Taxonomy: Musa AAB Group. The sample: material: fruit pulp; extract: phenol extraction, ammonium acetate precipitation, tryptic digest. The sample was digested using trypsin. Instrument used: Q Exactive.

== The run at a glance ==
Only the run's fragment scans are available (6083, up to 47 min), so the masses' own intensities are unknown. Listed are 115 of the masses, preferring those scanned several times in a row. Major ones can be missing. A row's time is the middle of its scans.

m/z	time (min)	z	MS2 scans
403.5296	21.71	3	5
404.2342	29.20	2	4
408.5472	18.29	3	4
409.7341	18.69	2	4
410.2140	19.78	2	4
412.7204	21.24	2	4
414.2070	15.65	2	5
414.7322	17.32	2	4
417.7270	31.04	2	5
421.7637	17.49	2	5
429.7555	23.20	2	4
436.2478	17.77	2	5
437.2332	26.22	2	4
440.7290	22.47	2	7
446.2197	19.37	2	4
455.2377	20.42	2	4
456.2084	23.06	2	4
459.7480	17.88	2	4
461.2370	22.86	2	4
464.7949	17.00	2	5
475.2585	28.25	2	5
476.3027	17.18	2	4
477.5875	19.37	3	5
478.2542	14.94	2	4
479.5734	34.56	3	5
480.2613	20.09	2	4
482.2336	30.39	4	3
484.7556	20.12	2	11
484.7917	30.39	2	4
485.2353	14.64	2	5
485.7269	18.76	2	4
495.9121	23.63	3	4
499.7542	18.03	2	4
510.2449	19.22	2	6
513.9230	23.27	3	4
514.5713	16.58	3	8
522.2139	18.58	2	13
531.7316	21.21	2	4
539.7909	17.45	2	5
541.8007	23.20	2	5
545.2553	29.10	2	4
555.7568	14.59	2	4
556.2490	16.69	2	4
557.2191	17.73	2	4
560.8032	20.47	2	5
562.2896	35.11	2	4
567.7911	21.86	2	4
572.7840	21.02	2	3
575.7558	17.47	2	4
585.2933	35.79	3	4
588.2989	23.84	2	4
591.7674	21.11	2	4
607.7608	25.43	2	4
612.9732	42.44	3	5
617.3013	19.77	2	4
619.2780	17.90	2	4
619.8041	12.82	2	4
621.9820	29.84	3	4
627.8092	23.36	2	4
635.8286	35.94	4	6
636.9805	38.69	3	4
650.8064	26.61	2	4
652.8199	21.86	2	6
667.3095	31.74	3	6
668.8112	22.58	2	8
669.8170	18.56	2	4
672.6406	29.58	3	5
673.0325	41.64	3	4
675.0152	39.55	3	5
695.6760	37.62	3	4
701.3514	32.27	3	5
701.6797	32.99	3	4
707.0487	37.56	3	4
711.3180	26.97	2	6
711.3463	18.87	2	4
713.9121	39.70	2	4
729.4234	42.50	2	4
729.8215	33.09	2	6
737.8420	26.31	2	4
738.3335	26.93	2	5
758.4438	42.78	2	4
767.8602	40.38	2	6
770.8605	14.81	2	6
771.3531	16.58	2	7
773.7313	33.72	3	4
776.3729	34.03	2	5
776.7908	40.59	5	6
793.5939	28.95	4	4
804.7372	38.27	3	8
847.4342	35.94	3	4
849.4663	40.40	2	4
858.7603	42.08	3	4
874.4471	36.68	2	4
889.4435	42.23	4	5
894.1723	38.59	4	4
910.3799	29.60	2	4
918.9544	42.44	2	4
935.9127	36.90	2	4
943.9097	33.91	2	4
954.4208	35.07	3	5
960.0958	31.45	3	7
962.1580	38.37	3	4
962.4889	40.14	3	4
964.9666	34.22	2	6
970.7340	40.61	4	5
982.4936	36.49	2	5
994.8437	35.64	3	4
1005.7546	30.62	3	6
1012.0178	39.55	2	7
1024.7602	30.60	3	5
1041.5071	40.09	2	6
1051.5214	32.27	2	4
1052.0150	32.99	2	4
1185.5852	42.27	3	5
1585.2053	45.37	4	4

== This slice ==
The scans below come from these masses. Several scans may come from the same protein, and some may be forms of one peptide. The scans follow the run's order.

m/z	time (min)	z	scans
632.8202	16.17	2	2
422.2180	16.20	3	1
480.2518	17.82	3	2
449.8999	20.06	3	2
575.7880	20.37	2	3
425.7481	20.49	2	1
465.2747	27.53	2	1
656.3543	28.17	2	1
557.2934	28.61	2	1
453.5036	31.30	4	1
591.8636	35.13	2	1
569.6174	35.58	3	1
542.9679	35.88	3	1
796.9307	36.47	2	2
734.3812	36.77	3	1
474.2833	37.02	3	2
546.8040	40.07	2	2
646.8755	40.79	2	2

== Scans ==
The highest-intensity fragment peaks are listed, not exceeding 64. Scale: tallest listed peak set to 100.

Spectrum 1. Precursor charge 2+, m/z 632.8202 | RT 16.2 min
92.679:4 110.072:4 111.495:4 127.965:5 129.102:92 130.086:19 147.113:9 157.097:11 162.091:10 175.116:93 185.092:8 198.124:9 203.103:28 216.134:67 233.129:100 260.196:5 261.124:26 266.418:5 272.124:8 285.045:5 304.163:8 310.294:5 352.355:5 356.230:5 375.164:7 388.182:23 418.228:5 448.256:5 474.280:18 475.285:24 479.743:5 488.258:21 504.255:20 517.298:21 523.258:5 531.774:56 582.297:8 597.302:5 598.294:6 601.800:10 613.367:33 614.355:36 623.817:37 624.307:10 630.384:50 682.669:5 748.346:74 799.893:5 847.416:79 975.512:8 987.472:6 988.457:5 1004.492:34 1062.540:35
Likeliest peptide: TTSKVDETVER
Estimated confidence: 99%
Next best: none close
Fragment ions:
y1	175.116
y2	304.163
y6	748.346
y7	847.416
y8	975.512
y8(2+)	488.258
y9	1062.540
y9(2+)	531.774
y10(2+)	582.297
b2	203.103
b4	418.228
b5	517.298
y8-17(2+)	479.743
y9-17(2+)	523.258
b2-18	185.092
b3-18	272.124
p-18(2+)	623.817
p-17(2+)	624.307
int. SK-18	198.124
int. SK	216.134

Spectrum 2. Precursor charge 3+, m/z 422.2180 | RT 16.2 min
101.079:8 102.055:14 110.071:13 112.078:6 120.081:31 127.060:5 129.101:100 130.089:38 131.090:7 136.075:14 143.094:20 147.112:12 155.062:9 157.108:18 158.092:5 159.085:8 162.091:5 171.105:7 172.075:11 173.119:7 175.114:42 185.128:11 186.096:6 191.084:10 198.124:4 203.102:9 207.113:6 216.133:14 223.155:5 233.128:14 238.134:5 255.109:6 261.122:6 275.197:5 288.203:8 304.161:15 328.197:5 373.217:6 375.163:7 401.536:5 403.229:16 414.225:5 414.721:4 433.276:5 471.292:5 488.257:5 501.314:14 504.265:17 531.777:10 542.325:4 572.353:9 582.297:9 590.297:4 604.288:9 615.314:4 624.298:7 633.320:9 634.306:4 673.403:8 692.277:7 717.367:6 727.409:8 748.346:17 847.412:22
The same neutral mass as scan 1, at another charge and at about the same time. Shared peaks include that scan's b2, y2, y6, y7, y8(2+), y9(2+) and y10(2+).
Likeliest peptide: TTSKVDETVER
Estimated confidence: 99%
Next best: none close
Fragment ions:
y2	304.161
y3	403.229
y5	633.320
y6	748.346
y7	847.412
y8(2+)	488.257
y9(2+)	531.777
y10(2+)	582.297
b2	203.102
y1-18	157.108
y1-17	158.092
y5-18	615.314
immonium E	102.055

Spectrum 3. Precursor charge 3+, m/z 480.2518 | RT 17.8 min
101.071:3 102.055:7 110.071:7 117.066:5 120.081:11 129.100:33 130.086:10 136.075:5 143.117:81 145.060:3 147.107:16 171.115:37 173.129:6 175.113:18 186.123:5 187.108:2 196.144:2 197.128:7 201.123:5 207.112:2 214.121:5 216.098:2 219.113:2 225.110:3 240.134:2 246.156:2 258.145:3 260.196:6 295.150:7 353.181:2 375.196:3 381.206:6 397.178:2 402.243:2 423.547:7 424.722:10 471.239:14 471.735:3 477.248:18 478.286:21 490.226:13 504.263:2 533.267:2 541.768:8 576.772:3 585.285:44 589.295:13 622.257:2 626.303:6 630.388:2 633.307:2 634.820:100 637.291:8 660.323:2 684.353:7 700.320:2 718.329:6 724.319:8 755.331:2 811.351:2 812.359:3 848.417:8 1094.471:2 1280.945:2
Likeliest peptide: AVVSEHREELNR
Estimated confidence: 99%
Next best: none close
Fragment ions:
y3	402.243
y7(2+)	477.248
y8(2+)	541.768
y9(2+)	585.285
y10(2+)	634.820
y10(3+)	423.547
y11(2+)	684.353
b2	171.115
y9-17(2+)	576.772
y10-17(2+)	626.303
b7-18(2+)	381.206
a2	143.117
int. VS	187.108
immonium E	102.055
immonium H	110.071

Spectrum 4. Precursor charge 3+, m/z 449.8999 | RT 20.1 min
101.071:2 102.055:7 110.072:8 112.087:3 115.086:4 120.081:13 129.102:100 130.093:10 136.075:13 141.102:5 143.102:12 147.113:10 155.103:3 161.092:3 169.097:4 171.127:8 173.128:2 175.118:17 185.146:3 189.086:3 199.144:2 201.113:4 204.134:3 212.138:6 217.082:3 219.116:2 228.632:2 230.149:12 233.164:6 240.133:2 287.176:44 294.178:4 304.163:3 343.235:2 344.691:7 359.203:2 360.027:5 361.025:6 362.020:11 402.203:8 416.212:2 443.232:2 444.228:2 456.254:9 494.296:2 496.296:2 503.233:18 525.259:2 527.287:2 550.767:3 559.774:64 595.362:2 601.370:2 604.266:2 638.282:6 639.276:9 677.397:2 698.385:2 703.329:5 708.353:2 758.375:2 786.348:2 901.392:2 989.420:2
Likeliest peptide: TKLSDDDLRER
Estimated confidence: 99%
Next best: none close
Fragment ions:
y1	175.118
y2	304.163
y4(2+)	287.176
y5(2+)	344.691
y6(2+)	402.203
y8(2+)	503.233
y9(2+)	559.774
b2	230.149
b3	343.235
y3-17	443.232
y7-17	901.392
y9-18(2+)	550.767
b2-18	212.138
b5-18	527.287
p-17(3+)	444.228
immonium E	102.055
immonium R-17	112.087

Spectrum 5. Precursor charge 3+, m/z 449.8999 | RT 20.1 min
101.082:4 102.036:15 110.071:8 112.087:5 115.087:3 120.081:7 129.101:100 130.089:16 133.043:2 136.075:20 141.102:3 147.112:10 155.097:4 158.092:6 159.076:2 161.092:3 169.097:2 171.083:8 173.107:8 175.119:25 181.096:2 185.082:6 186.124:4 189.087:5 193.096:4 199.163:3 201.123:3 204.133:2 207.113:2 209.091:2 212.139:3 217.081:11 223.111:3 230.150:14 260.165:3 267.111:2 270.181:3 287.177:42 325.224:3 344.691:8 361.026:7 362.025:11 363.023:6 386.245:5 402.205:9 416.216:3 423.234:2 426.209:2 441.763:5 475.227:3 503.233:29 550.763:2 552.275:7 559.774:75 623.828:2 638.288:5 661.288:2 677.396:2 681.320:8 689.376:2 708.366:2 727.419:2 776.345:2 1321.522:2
Same precursor as scan 4 and at about the same time. The peaks in common include that scan's b2, y1, y4(2+), y5(2+), y6(2+), y8(2+) and y9(2+).
Likeliest peptide: TKLSDDDLRER
Estimated confidence: 99%
Next best: none close
Fragment ions:
y1	175.119
y4(2+)	287.177
y5(2+)	344.691
y6(2+)	402.205
y8(2+)	503.233
y9(2+)	559.774
y10(2+)	623.828
y10(3+)	416.216
b2	230.150
y1-17	158.092
b2-18	212.139
b3-18	325.224
immonium R-17	112.087

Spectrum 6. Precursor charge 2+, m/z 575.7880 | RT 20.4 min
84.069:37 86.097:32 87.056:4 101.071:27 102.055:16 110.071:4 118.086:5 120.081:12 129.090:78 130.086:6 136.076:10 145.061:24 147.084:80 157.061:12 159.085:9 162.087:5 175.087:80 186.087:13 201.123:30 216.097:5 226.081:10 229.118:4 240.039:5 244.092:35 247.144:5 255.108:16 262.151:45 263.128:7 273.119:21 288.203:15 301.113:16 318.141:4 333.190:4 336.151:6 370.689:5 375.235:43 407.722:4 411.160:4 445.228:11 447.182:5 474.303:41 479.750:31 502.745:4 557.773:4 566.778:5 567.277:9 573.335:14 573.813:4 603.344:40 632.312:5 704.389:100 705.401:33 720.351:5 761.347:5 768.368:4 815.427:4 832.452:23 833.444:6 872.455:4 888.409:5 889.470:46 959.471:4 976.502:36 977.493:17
Likeliest peptide: SSSGQTEVLSR
Estimated confidence: 99%
Next best: none close
Fragment ions:
y2	262.151
y3	375.235
y4	474.303
y5	603.344
y6	704.389
y7	832.452
y8	889.470
y9	976.502
b5	447.182
y7-17	815.427
y7-18(2+)	407.722
y8-17	872.455
y9-17	959.471
y9-18(2+)	479.750
b2-18	157.061
b3-18	244.092
b4-18	301.113
p-18(2+)	566.778
p-17(2+)	567.277
int. SG	145.061
int. GQ	186.087
int. LS	201.123
int. EV	229.118
int. SGQ-18	255.108
int. SGQ	273.119
immonium L/I	86.097
immonium Q	101.071
immonium E	102.055

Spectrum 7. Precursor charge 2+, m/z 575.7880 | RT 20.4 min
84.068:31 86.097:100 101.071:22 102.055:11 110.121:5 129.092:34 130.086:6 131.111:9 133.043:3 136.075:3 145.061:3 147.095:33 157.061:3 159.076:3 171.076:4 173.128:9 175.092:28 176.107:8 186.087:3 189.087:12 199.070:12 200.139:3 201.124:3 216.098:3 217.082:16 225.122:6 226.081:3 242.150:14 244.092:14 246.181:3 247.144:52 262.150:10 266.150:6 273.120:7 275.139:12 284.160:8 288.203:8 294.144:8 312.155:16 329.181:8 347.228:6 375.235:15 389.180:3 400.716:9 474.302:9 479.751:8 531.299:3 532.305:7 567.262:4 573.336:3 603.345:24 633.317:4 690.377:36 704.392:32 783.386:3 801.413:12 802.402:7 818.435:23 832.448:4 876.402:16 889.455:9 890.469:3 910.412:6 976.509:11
Same precursor as scan 6 and at about the same time. Recurring here: that scan's y2, y3, y4, y5, y6, y7 and y9.
Likeliest peptide: SSSGQTEVLSR
Estimated confidence: 99%
Next best: none close
Fragment ions:
y2	262.150
y3	375.235
y4	474.302
y5	603.345
y6	704.392
y7	832.448
y9	976.509
y9-18(2+)	479.751
b2-18	157.061
b3-18	244.092
int. SGQ	273.120
immonium L/I	86.097
immonium Q	101.071
immonium E	102.055

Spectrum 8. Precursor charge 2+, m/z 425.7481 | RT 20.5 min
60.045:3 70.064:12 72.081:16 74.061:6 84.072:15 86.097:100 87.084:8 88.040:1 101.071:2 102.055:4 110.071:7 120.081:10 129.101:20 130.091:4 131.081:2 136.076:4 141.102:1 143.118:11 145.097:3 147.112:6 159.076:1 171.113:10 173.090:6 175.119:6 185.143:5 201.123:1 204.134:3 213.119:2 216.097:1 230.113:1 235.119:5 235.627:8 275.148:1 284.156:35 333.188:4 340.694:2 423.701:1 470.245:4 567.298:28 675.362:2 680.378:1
Likeliest peptide: GLIPHSAR
Estimated confidence: 95%
Next best: none close
Fragment ions:
y1	175.119
y3	333.188
y4	470.245
y4(2+)	235.627
y5	567.298
y5(2+)	284.156
y6	680.378
y6(2+)	340.694
b2	171.113
y5-18(2+)	275.148
a2	143.118
int. SA-28	131.081
int. SA	159.076
int. PH	235.119
immonium S	60.045
immonium P	70.064
immonium L/I	86.097
immonium H	110.071

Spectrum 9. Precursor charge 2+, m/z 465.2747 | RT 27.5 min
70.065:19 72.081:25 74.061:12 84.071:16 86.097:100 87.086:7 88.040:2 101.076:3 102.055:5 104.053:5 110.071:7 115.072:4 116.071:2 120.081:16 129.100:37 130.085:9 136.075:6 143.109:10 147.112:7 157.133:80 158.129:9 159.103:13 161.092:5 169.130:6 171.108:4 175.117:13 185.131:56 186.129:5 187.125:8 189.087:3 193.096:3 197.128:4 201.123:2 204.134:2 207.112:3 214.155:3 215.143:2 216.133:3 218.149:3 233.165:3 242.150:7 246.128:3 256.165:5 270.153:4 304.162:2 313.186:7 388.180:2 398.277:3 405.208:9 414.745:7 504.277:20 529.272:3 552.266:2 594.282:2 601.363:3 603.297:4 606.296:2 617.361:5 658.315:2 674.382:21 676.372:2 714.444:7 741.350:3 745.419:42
Likeliest peptide: AIAGIVTER
Estimated confidence: 50%
Next best: ALAGIVTER (50%)
Mass alone cannot separate the I and L versions.
Fragment ions (top candidate):
y1	175.117
y2	304.162
y3	405.208
y4	504.277
y5	617.361
y6	674.382
y7	745.419
b2	185.131
b3	256.165
b4	313.186
y3-17	388.180
a2	157.133
int. VT	201.123
int. IAG	242.150
immonium V	72.081
immonium T	74.061
immonium L/I	86.097
immonium E	102.055

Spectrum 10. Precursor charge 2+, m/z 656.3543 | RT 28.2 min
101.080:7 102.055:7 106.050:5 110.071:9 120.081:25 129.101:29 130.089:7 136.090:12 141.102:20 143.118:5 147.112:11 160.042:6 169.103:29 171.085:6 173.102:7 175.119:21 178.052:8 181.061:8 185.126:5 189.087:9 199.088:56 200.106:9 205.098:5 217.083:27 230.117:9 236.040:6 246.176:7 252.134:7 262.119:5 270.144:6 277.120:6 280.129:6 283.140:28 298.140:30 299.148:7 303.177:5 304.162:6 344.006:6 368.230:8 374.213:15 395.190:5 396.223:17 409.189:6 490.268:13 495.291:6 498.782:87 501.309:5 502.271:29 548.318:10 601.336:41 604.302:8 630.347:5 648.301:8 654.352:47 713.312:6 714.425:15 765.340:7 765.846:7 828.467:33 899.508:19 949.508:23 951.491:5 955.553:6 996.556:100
Likeliest peptide: ESVPANLVQAQR
Estimated confidence: 99%
Next best: none close
Fragment ions:
y1	175.119
y2	303.177
y3	374.213
y4	502.271
y5	601.336
y6	714.425
y7	828.467
y8	899.508
y9	996.556
y9(2+)	498.782
y10(2+)	548.318
b2	217.083
y9-17(2+)	490.268
b3-18	298.140
b4-18	395.190
a1	102.055
a2	189.087
int. PAN	283.140
int. PANL	396.223
int. PANLV	495.291

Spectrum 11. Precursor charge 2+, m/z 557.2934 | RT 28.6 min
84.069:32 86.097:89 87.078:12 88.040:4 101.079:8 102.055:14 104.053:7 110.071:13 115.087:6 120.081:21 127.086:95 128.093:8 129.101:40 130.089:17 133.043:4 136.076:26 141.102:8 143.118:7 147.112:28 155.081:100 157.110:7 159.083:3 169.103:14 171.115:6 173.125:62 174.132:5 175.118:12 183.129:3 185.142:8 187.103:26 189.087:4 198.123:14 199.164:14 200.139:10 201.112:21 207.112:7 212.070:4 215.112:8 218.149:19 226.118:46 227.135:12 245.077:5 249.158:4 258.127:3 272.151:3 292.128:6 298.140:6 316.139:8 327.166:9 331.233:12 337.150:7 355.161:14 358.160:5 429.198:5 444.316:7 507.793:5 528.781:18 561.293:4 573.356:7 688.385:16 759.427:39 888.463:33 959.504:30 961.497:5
Likeliest peptide: GPAEADELLAK
Estimated confidence: 99%
Next best: none close
Fragment ions:
y1	147.112
y2	218.149
y3	331.233
y4	444.316
y5	573.356
y6	688.385
y7	759.427
y8	888.463
y9	959.504
y10(2+)	528.781
b2	155.081
b3	226.118
b4	355.161
y1-18	129.101
y2-18	200.139
b4-18	337.150
a2	127.086
a3	198.123
a4	327.166
int. DE	245.077
int. PAE	298.140
int. DEL	358.160
int. ADEL	429.198
immonium L/I	86.097
immonium D	88.040
immonium E	102.055

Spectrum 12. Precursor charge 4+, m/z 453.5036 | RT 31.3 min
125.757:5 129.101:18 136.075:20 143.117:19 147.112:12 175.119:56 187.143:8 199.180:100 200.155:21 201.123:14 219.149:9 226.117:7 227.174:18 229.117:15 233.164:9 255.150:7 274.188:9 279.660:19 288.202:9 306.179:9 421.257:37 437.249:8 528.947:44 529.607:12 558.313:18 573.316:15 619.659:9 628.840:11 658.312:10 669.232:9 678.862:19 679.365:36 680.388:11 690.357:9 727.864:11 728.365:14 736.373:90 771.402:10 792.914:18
Likeliest peptide: LILDTIRGDQQHFVR
Estimated confidence: 99%
Next best: none close
Fragment ions:
y1	175.119
y2	274.188
y3	421.257
y4	558.313
y4(2+)	279.660
y11(2+)	678.862
y12(2+)	736.373
y13(2+)	792.914
y13(3+)	528.947
b2	227.174
y12-17(2+)	727.864
a2	199.180
int. LD-28	201.123
int. LD	229.117
y12-17(2+)+i	728.365

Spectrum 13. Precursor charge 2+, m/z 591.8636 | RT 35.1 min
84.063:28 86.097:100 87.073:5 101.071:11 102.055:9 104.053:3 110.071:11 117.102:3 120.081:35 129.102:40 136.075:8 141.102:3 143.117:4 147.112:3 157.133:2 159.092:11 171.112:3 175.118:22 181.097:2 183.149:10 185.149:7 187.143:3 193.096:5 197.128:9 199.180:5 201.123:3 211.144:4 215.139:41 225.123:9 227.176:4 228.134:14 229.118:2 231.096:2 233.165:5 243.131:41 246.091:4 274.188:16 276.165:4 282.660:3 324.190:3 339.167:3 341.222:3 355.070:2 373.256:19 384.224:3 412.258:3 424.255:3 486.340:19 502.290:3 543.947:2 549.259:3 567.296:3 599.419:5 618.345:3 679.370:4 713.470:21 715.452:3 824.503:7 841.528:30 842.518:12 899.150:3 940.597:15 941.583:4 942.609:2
Likeliest peptide: ELVQNLLVVR
Estimated confidence: 99%
Next best: none close
Fragment ions:
y1	175.118
y2	274.188
y3	373.256
y4	486.340
y5	599.419
y6	713.470
y7	841.528
y8	940.597
b2	243.131
y7-17	824.503
b2-18	225.123
b3-18	324.190
b6-18	679.370
a1	102.055
a2	215.139
int. LL-28	199.180
int. LL	227.176
int. VQ	228.134
immonium L/I	86.097
immonium Q	101.071

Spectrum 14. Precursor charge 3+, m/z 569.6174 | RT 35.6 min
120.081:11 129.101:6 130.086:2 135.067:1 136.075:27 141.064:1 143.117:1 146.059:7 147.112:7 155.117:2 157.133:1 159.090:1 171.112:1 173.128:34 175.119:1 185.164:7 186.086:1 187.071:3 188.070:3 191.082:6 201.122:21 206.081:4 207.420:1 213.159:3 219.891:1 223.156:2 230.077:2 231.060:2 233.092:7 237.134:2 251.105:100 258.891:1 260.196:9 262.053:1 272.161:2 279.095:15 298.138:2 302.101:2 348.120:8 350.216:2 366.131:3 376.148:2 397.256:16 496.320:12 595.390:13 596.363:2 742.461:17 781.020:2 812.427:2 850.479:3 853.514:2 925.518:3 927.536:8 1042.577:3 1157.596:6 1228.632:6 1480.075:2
Likeliest peptide: DYSLADDGQFVVHLK
Estimated confidence: 99%
Next best: none close
Fragment ions:
y1	147.112
y2	260.196
y3	397.256
y4	496.320
y5	595.390
y6	742.461
y8	927.536
y9	1042.577
y10	1157.596
y11	1228.632
b2	279.095
b3	366.131
y1-18	129.101
y1-17	130.086
b3-18	348.120
a2	251.105
int. SL-28	173.128
int. GQ	186.086
int. AD	187.071
int. SL	201.122
int. DD	231.060
int. VH	237.134
int. SLA	272.161
int. VHL	350.216
immonium F	120.081
immonium Y	136.075

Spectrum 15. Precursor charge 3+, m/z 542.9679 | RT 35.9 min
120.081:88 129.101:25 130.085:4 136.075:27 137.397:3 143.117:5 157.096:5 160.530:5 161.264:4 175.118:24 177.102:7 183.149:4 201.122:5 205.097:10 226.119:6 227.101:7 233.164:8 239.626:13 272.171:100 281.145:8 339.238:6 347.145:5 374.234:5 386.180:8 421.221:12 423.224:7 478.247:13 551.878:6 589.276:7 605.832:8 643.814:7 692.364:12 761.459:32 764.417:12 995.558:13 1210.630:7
Likeliest peptide: VGFLSQSFPLKEFK
Estimated confidence: 45%
Next best: VGFLSQSFPIKEFK (45%)
Mass alone cannot separate the I and L versions.
Fragment ions (top candidate):
y3	423.224
y6	761.459
y8	995.558
y10	1210.630
y10(2+)	605.832
y13(2+)	764.417
b2	157.096
y1-17	130.085
a2	129.101
int. PLK	339.238
immonium F	120.081

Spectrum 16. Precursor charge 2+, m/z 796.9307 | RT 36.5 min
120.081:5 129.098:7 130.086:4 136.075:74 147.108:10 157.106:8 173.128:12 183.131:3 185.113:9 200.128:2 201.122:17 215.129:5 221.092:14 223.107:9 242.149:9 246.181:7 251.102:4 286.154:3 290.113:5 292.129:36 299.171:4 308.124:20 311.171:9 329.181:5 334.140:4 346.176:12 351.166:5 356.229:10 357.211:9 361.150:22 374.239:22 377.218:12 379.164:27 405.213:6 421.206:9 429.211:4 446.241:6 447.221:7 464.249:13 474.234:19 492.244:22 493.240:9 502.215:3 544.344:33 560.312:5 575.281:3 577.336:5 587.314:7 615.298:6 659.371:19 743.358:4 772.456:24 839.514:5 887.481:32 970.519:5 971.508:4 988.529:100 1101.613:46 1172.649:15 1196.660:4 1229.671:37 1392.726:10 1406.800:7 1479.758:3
Likeliest peptide: LSYGAITDLDGIQVK
Estimated confidence: 99%
Next best: none close
Fragment ions:
y2	246.181
y3	374.239
y5	544.344
y6	659.371
y7	772.456
y8	887.481
y9	988.529
y10	1101.613
y11	1172.649
y12	1229.671
y13	1392.726
y14	1479.758
b2	201.122
b4	421.206
b5	492.244
y1-17	130.086
y3-18	356.229
y3-17	357.211
y9-18	970.519
y9-17	971.508
b3-18	346.176
b5-18	474.234
b6-18	587.314
a2	173.128
a5	464.249
int. YG	221.092
int. SY-28	223.107
int. IQ	242.149
int. SY	251.102
int. SYG-18	290.113
int. YGA	292.129
int. GIQ	299.171
int. SYG	308.124
int. YGAI	405.213
immonium Y	136.075

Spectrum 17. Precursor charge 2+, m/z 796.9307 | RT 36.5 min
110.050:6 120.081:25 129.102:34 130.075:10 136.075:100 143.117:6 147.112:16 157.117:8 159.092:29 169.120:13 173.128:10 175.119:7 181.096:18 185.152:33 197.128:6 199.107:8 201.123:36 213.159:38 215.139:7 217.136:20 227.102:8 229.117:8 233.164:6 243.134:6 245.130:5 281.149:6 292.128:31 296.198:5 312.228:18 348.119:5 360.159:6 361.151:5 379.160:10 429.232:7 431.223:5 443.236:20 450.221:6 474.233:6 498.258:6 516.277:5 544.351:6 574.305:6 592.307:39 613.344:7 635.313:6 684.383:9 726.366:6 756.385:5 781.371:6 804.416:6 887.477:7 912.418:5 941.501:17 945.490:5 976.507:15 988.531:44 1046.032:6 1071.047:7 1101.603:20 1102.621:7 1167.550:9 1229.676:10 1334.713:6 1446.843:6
The same precursor as scan 16 and at about the same time. The peaks in common include scan 16's b2, y5, y8, y9, y10 and y12.
Likeliest peptide: LSYGAITDLDGIQVK
Estimated confidence: 99%
Next best: none close
Fragment ions:
y1	147.112
y5	544.351
y8	887.477
y9	988.531
y10	1101.603
y12	1229.676
b2	201.123
y1-18	129.102
b5-18	474.233
a2	173.128
int. YGA	292.128
int. SYGA	379.160
immonium Y	136.075

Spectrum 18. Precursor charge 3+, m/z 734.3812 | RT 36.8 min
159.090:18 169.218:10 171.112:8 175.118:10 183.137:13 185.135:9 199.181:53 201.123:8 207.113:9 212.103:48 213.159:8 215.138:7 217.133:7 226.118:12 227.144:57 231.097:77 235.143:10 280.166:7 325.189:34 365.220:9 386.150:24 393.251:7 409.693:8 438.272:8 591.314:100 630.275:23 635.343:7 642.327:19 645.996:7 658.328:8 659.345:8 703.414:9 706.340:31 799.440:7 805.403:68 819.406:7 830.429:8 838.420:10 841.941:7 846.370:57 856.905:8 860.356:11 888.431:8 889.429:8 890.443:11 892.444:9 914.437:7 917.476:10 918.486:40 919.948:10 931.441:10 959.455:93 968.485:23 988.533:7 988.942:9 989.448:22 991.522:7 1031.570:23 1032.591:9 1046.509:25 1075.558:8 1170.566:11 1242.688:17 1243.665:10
Likeliest peptide: AYDRNPELPNLLVDPEFAK
Estimated confidence: 90%
Next best: none close
Fragment ions:
y3	365.220
y5	591.314
y6	706.340
y7	805.403
y8	918.486
y9	1031.570
y11	1242.688
b7	846.370
b8	959.455
b10	1170.566
b11(2+)	642.327
y2-17	201.123
a2	207.113
int. LPN	325.189
int. LPNL	438.272

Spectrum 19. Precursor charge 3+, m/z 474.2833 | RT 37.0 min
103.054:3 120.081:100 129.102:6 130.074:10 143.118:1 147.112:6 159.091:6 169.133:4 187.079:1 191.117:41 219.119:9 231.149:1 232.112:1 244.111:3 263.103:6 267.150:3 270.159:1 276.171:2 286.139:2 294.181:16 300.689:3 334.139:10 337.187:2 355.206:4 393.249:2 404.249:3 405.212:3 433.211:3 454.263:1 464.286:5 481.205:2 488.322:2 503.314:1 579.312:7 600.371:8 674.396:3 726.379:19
Likeliest peptide: KLFVWFPVSAVK
Estimated confidence: 99%
Next best: none close
Fragment ions:
y1	147.112
y4	404.249
y5	503.314
y6	600.371
y6(2+)	300.689
b4	488.322
b5	674.396
y1-18	129.102
int. PVSAV	454.263
immonium F	120.081
immonium W	159.091
Another precursor seems to contribute: AFFDAVFK (2+, m/z 472.75): y2 294.181, y3 393.249, y4 464.286, b4 481.205, y5 579.312, y6 726.379

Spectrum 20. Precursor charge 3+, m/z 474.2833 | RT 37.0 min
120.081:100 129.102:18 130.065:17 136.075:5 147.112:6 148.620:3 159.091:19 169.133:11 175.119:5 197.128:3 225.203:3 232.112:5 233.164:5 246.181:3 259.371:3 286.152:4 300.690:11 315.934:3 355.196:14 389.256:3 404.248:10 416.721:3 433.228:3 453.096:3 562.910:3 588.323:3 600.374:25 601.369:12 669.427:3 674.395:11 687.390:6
Same precursor as scan 19 and at about the same time. Shared peaks include that scan's b5, y1, y4, y6 and y6(2+).
Likeliest peptide: KLFVWFPVSAVK
Estimated confidence: 99%
Next best: none close
Fragment ions:
y1	147.112
y2	246.181
y4	404.248
y6	600.374
y6(2+)	300.690
b3	389.256
b5	674.395
b10(2+)	588.323
y1-18	129.102
int. PV-28	169.133
int. PV	197.128
int. VW	286.152
int. PVSA	355.196
immonium F	120.081
immonium W	159.091

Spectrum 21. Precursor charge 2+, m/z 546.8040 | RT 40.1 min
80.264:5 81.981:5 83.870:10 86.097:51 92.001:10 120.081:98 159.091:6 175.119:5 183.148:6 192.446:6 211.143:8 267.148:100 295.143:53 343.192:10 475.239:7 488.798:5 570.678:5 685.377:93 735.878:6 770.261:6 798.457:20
Likeliest peptide: FFLPLWNR
Estimated confidence: 99%
Next best: none close
Fragment ions:
y1	175.119
y3	475.239
y5	685.377
y5(2+)	343.192
y6	798.457
b2	295.143
a2	267.148
int. LP-28	183.148
int. LP	211.143
immonium L/I	86.097
immonium F	120.081
immonium W	159.091

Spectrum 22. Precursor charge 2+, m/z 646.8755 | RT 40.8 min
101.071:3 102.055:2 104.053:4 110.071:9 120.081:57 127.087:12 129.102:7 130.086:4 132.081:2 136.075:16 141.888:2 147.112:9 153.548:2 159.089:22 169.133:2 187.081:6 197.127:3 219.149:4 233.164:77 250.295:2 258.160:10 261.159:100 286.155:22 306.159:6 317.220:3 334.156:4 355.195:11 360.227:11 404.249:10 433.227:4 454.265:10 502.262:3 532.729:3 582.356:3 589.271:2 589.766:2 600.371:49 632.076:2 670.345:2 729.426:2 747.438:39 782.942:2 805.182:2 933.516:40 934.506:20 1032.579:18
Compared with scan 19, this peptide measures about 128.09 Da lighter. The peaks in common include scan 19's y1, y4 and y6. Moved by the same mass: scan 19's b4 to 360.227 (b3 here).
Likeliest peptide: LFVWFPVSAVK
Estimated confidence: 99%
Next best: none close
Fragment ions:
y1	147.112
y3	317.220
y4	404.249
y6	600.371
y7	747.438
y8	933.516
y9	1032.579
b2	261.159
b3	360.227
y1-18	129.102
y1-17	130.086
y6-18	582.356
y7-18	729.426
a2	233.164
int. PV-28	169.133
int. PV	197.127
int. VW-28	258.160
int. VW	286.155
int. WF-28	306.159
int. WF	334.156
int. PVSA	355.195
int. PVSAV	454.265
immonium F	120.081
immonium W	159.089

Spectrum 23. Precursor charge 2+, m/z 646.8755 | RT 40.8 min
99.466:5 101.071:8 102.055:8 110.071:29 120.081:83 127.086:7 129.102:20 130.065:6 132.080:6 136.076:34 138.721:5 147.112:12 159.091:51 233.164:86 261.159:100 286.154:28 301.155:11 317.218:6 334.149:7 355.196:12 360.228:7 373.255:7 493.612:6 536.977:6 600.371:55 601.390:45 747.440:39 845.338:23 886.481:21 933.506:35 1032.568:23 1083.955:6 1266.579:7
Same precursor as scan 22 and at about the same time. Recurring here: that scan's b2, b3, y1, y3, y6 and y7.
Likeliest peptide: LFVWFPVSAVK
Estimated confidence: 99%
Next best: none close
Fragment ions:
y1	147.112
y3	317.218
y6	600.371
y7	747.440
b2	261.159
b3	360.228
y1-18	129.102
a2	233.164
int. VW	286.154
int. PVSA	355.196
immonium F	120.081
immonium W	159.091

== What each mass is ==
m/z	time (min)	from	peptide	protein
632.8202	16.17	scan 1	TTSKVDETVER	6-phosphogluconate dehydrogenase, decarboxylating (A0A804I4M6)
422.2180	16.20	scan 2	TTSKVDETVER	6-phosphogluconate dehydrogenase, decarboxylating (A0A804I4M6)
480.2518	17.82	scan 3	AVVSEHREELNR	(wild Malaysian banana) hypothetical protein (A0A804IH32)
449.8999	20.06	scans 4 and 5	TKLSDDDLRER	Glucose-6-phosphate 1-dehydrogenase (A0A804KC29)
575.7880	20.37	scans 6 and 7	SSSGQTEVLSR	Glucose-6-phosphate 1-dehydrogenase (A0A804KC29)
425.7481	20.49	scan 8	GLIPHSAR	(wild Malaysian banana) hypothetical protein (A0A8D7A6W9)
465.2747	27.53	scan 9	AIAGIVTER (I or L uncertain)	(wild Malaysian banana) hypothetical protein (A0A804IH32)
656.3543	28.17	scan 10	ESVPANLVQAQR	6-phosphogluconate dehydrogenase, decarboxylating (A0A804I4M6)
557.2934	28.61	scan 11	GPAEADELLAK	Glucose-6-phosphate 1-dehydrogenase (A0A804KC29)
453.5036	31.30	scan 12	LILDTIRGDQQHFVR	Glucose-6-phosphate 1-dehydrogenase (A0A804KC29)
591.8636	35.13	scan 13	ELVQNLLVVR	Glucose-6-phosphate 1-dehydrogenase (A0A804KC29)
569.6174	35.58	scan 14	DYSLADDGQFVVHLK	(wild Malaysian banana) hypothetical protein (A0A8D7A6W9)
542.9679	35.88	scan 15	VGFLSQSFPLKEFK (I or L uncertain)	(wild Malaysian banana) hypothetical protein (A0A8D7A6W9)
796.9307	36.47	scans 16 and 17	LSYGAITDLDGIQVK	(wild Malaysian banana) hypothetical protein (A0A8D7A6W9)
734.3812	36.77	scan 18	AYDRNPELPNLLVDPEFAK	6-phosphogluconate dehydrogenase, decarboxylating (A0A804I4M6)
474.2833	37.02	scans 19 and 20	KLFVWFPVSAVK	(wild Malaysian banana) hypothetical protein (A0A8D7A6W9)
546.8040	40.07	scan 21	FFLPLWNR	Glucose-6-phosphate 1-dehydrogenase (A0A804KC29)
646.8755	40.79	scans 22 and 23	LFVWFPVSAVK	(wild Malaysian banana) hypothetical protein (A0A8D7A6W9)

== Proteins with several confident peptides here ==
- Scans 1, 2, 10 and 18: 3 peptides of 6-phosphogluconate dehydrogenase, decarboxylating (GSMUA_74490.1, A0A804I4M6, Musa acuminata). These scans cover residues 35-45, 386-404 and 443-454 of its 484 residues.
- Scans 3 and 9: 2 peptides of (wild Malaysian banana) hypothetical protein (GSMUA_190790.1, A0A804IH32, Musa acuminata). These scans cover residues 105-113 and 185-196 of its 205 residues.
- Scans 4, 5, 6, 7, 11, 12, 13 and 21: 6 peptides of Glucose-6-phosphate 1-dehydrogenase (GSMUA_90080.1, A0A804KC29, Musa acuminata). These scans cover residues 78-88, 97-107, 221-230, 235-242, 445-459 and 493-503 of its 520 residues.
- Scans 8, 14, 15, 16, 17, 19, 20, 22 and 23: 6 peptides of (wild Malaysian banana) hypothetical protein (GSMUA_123910.1, A0A8D7A6W9, Musa acuminata). These scans cover residues 40-62, 83-109 and 121-134 of its 169 residues.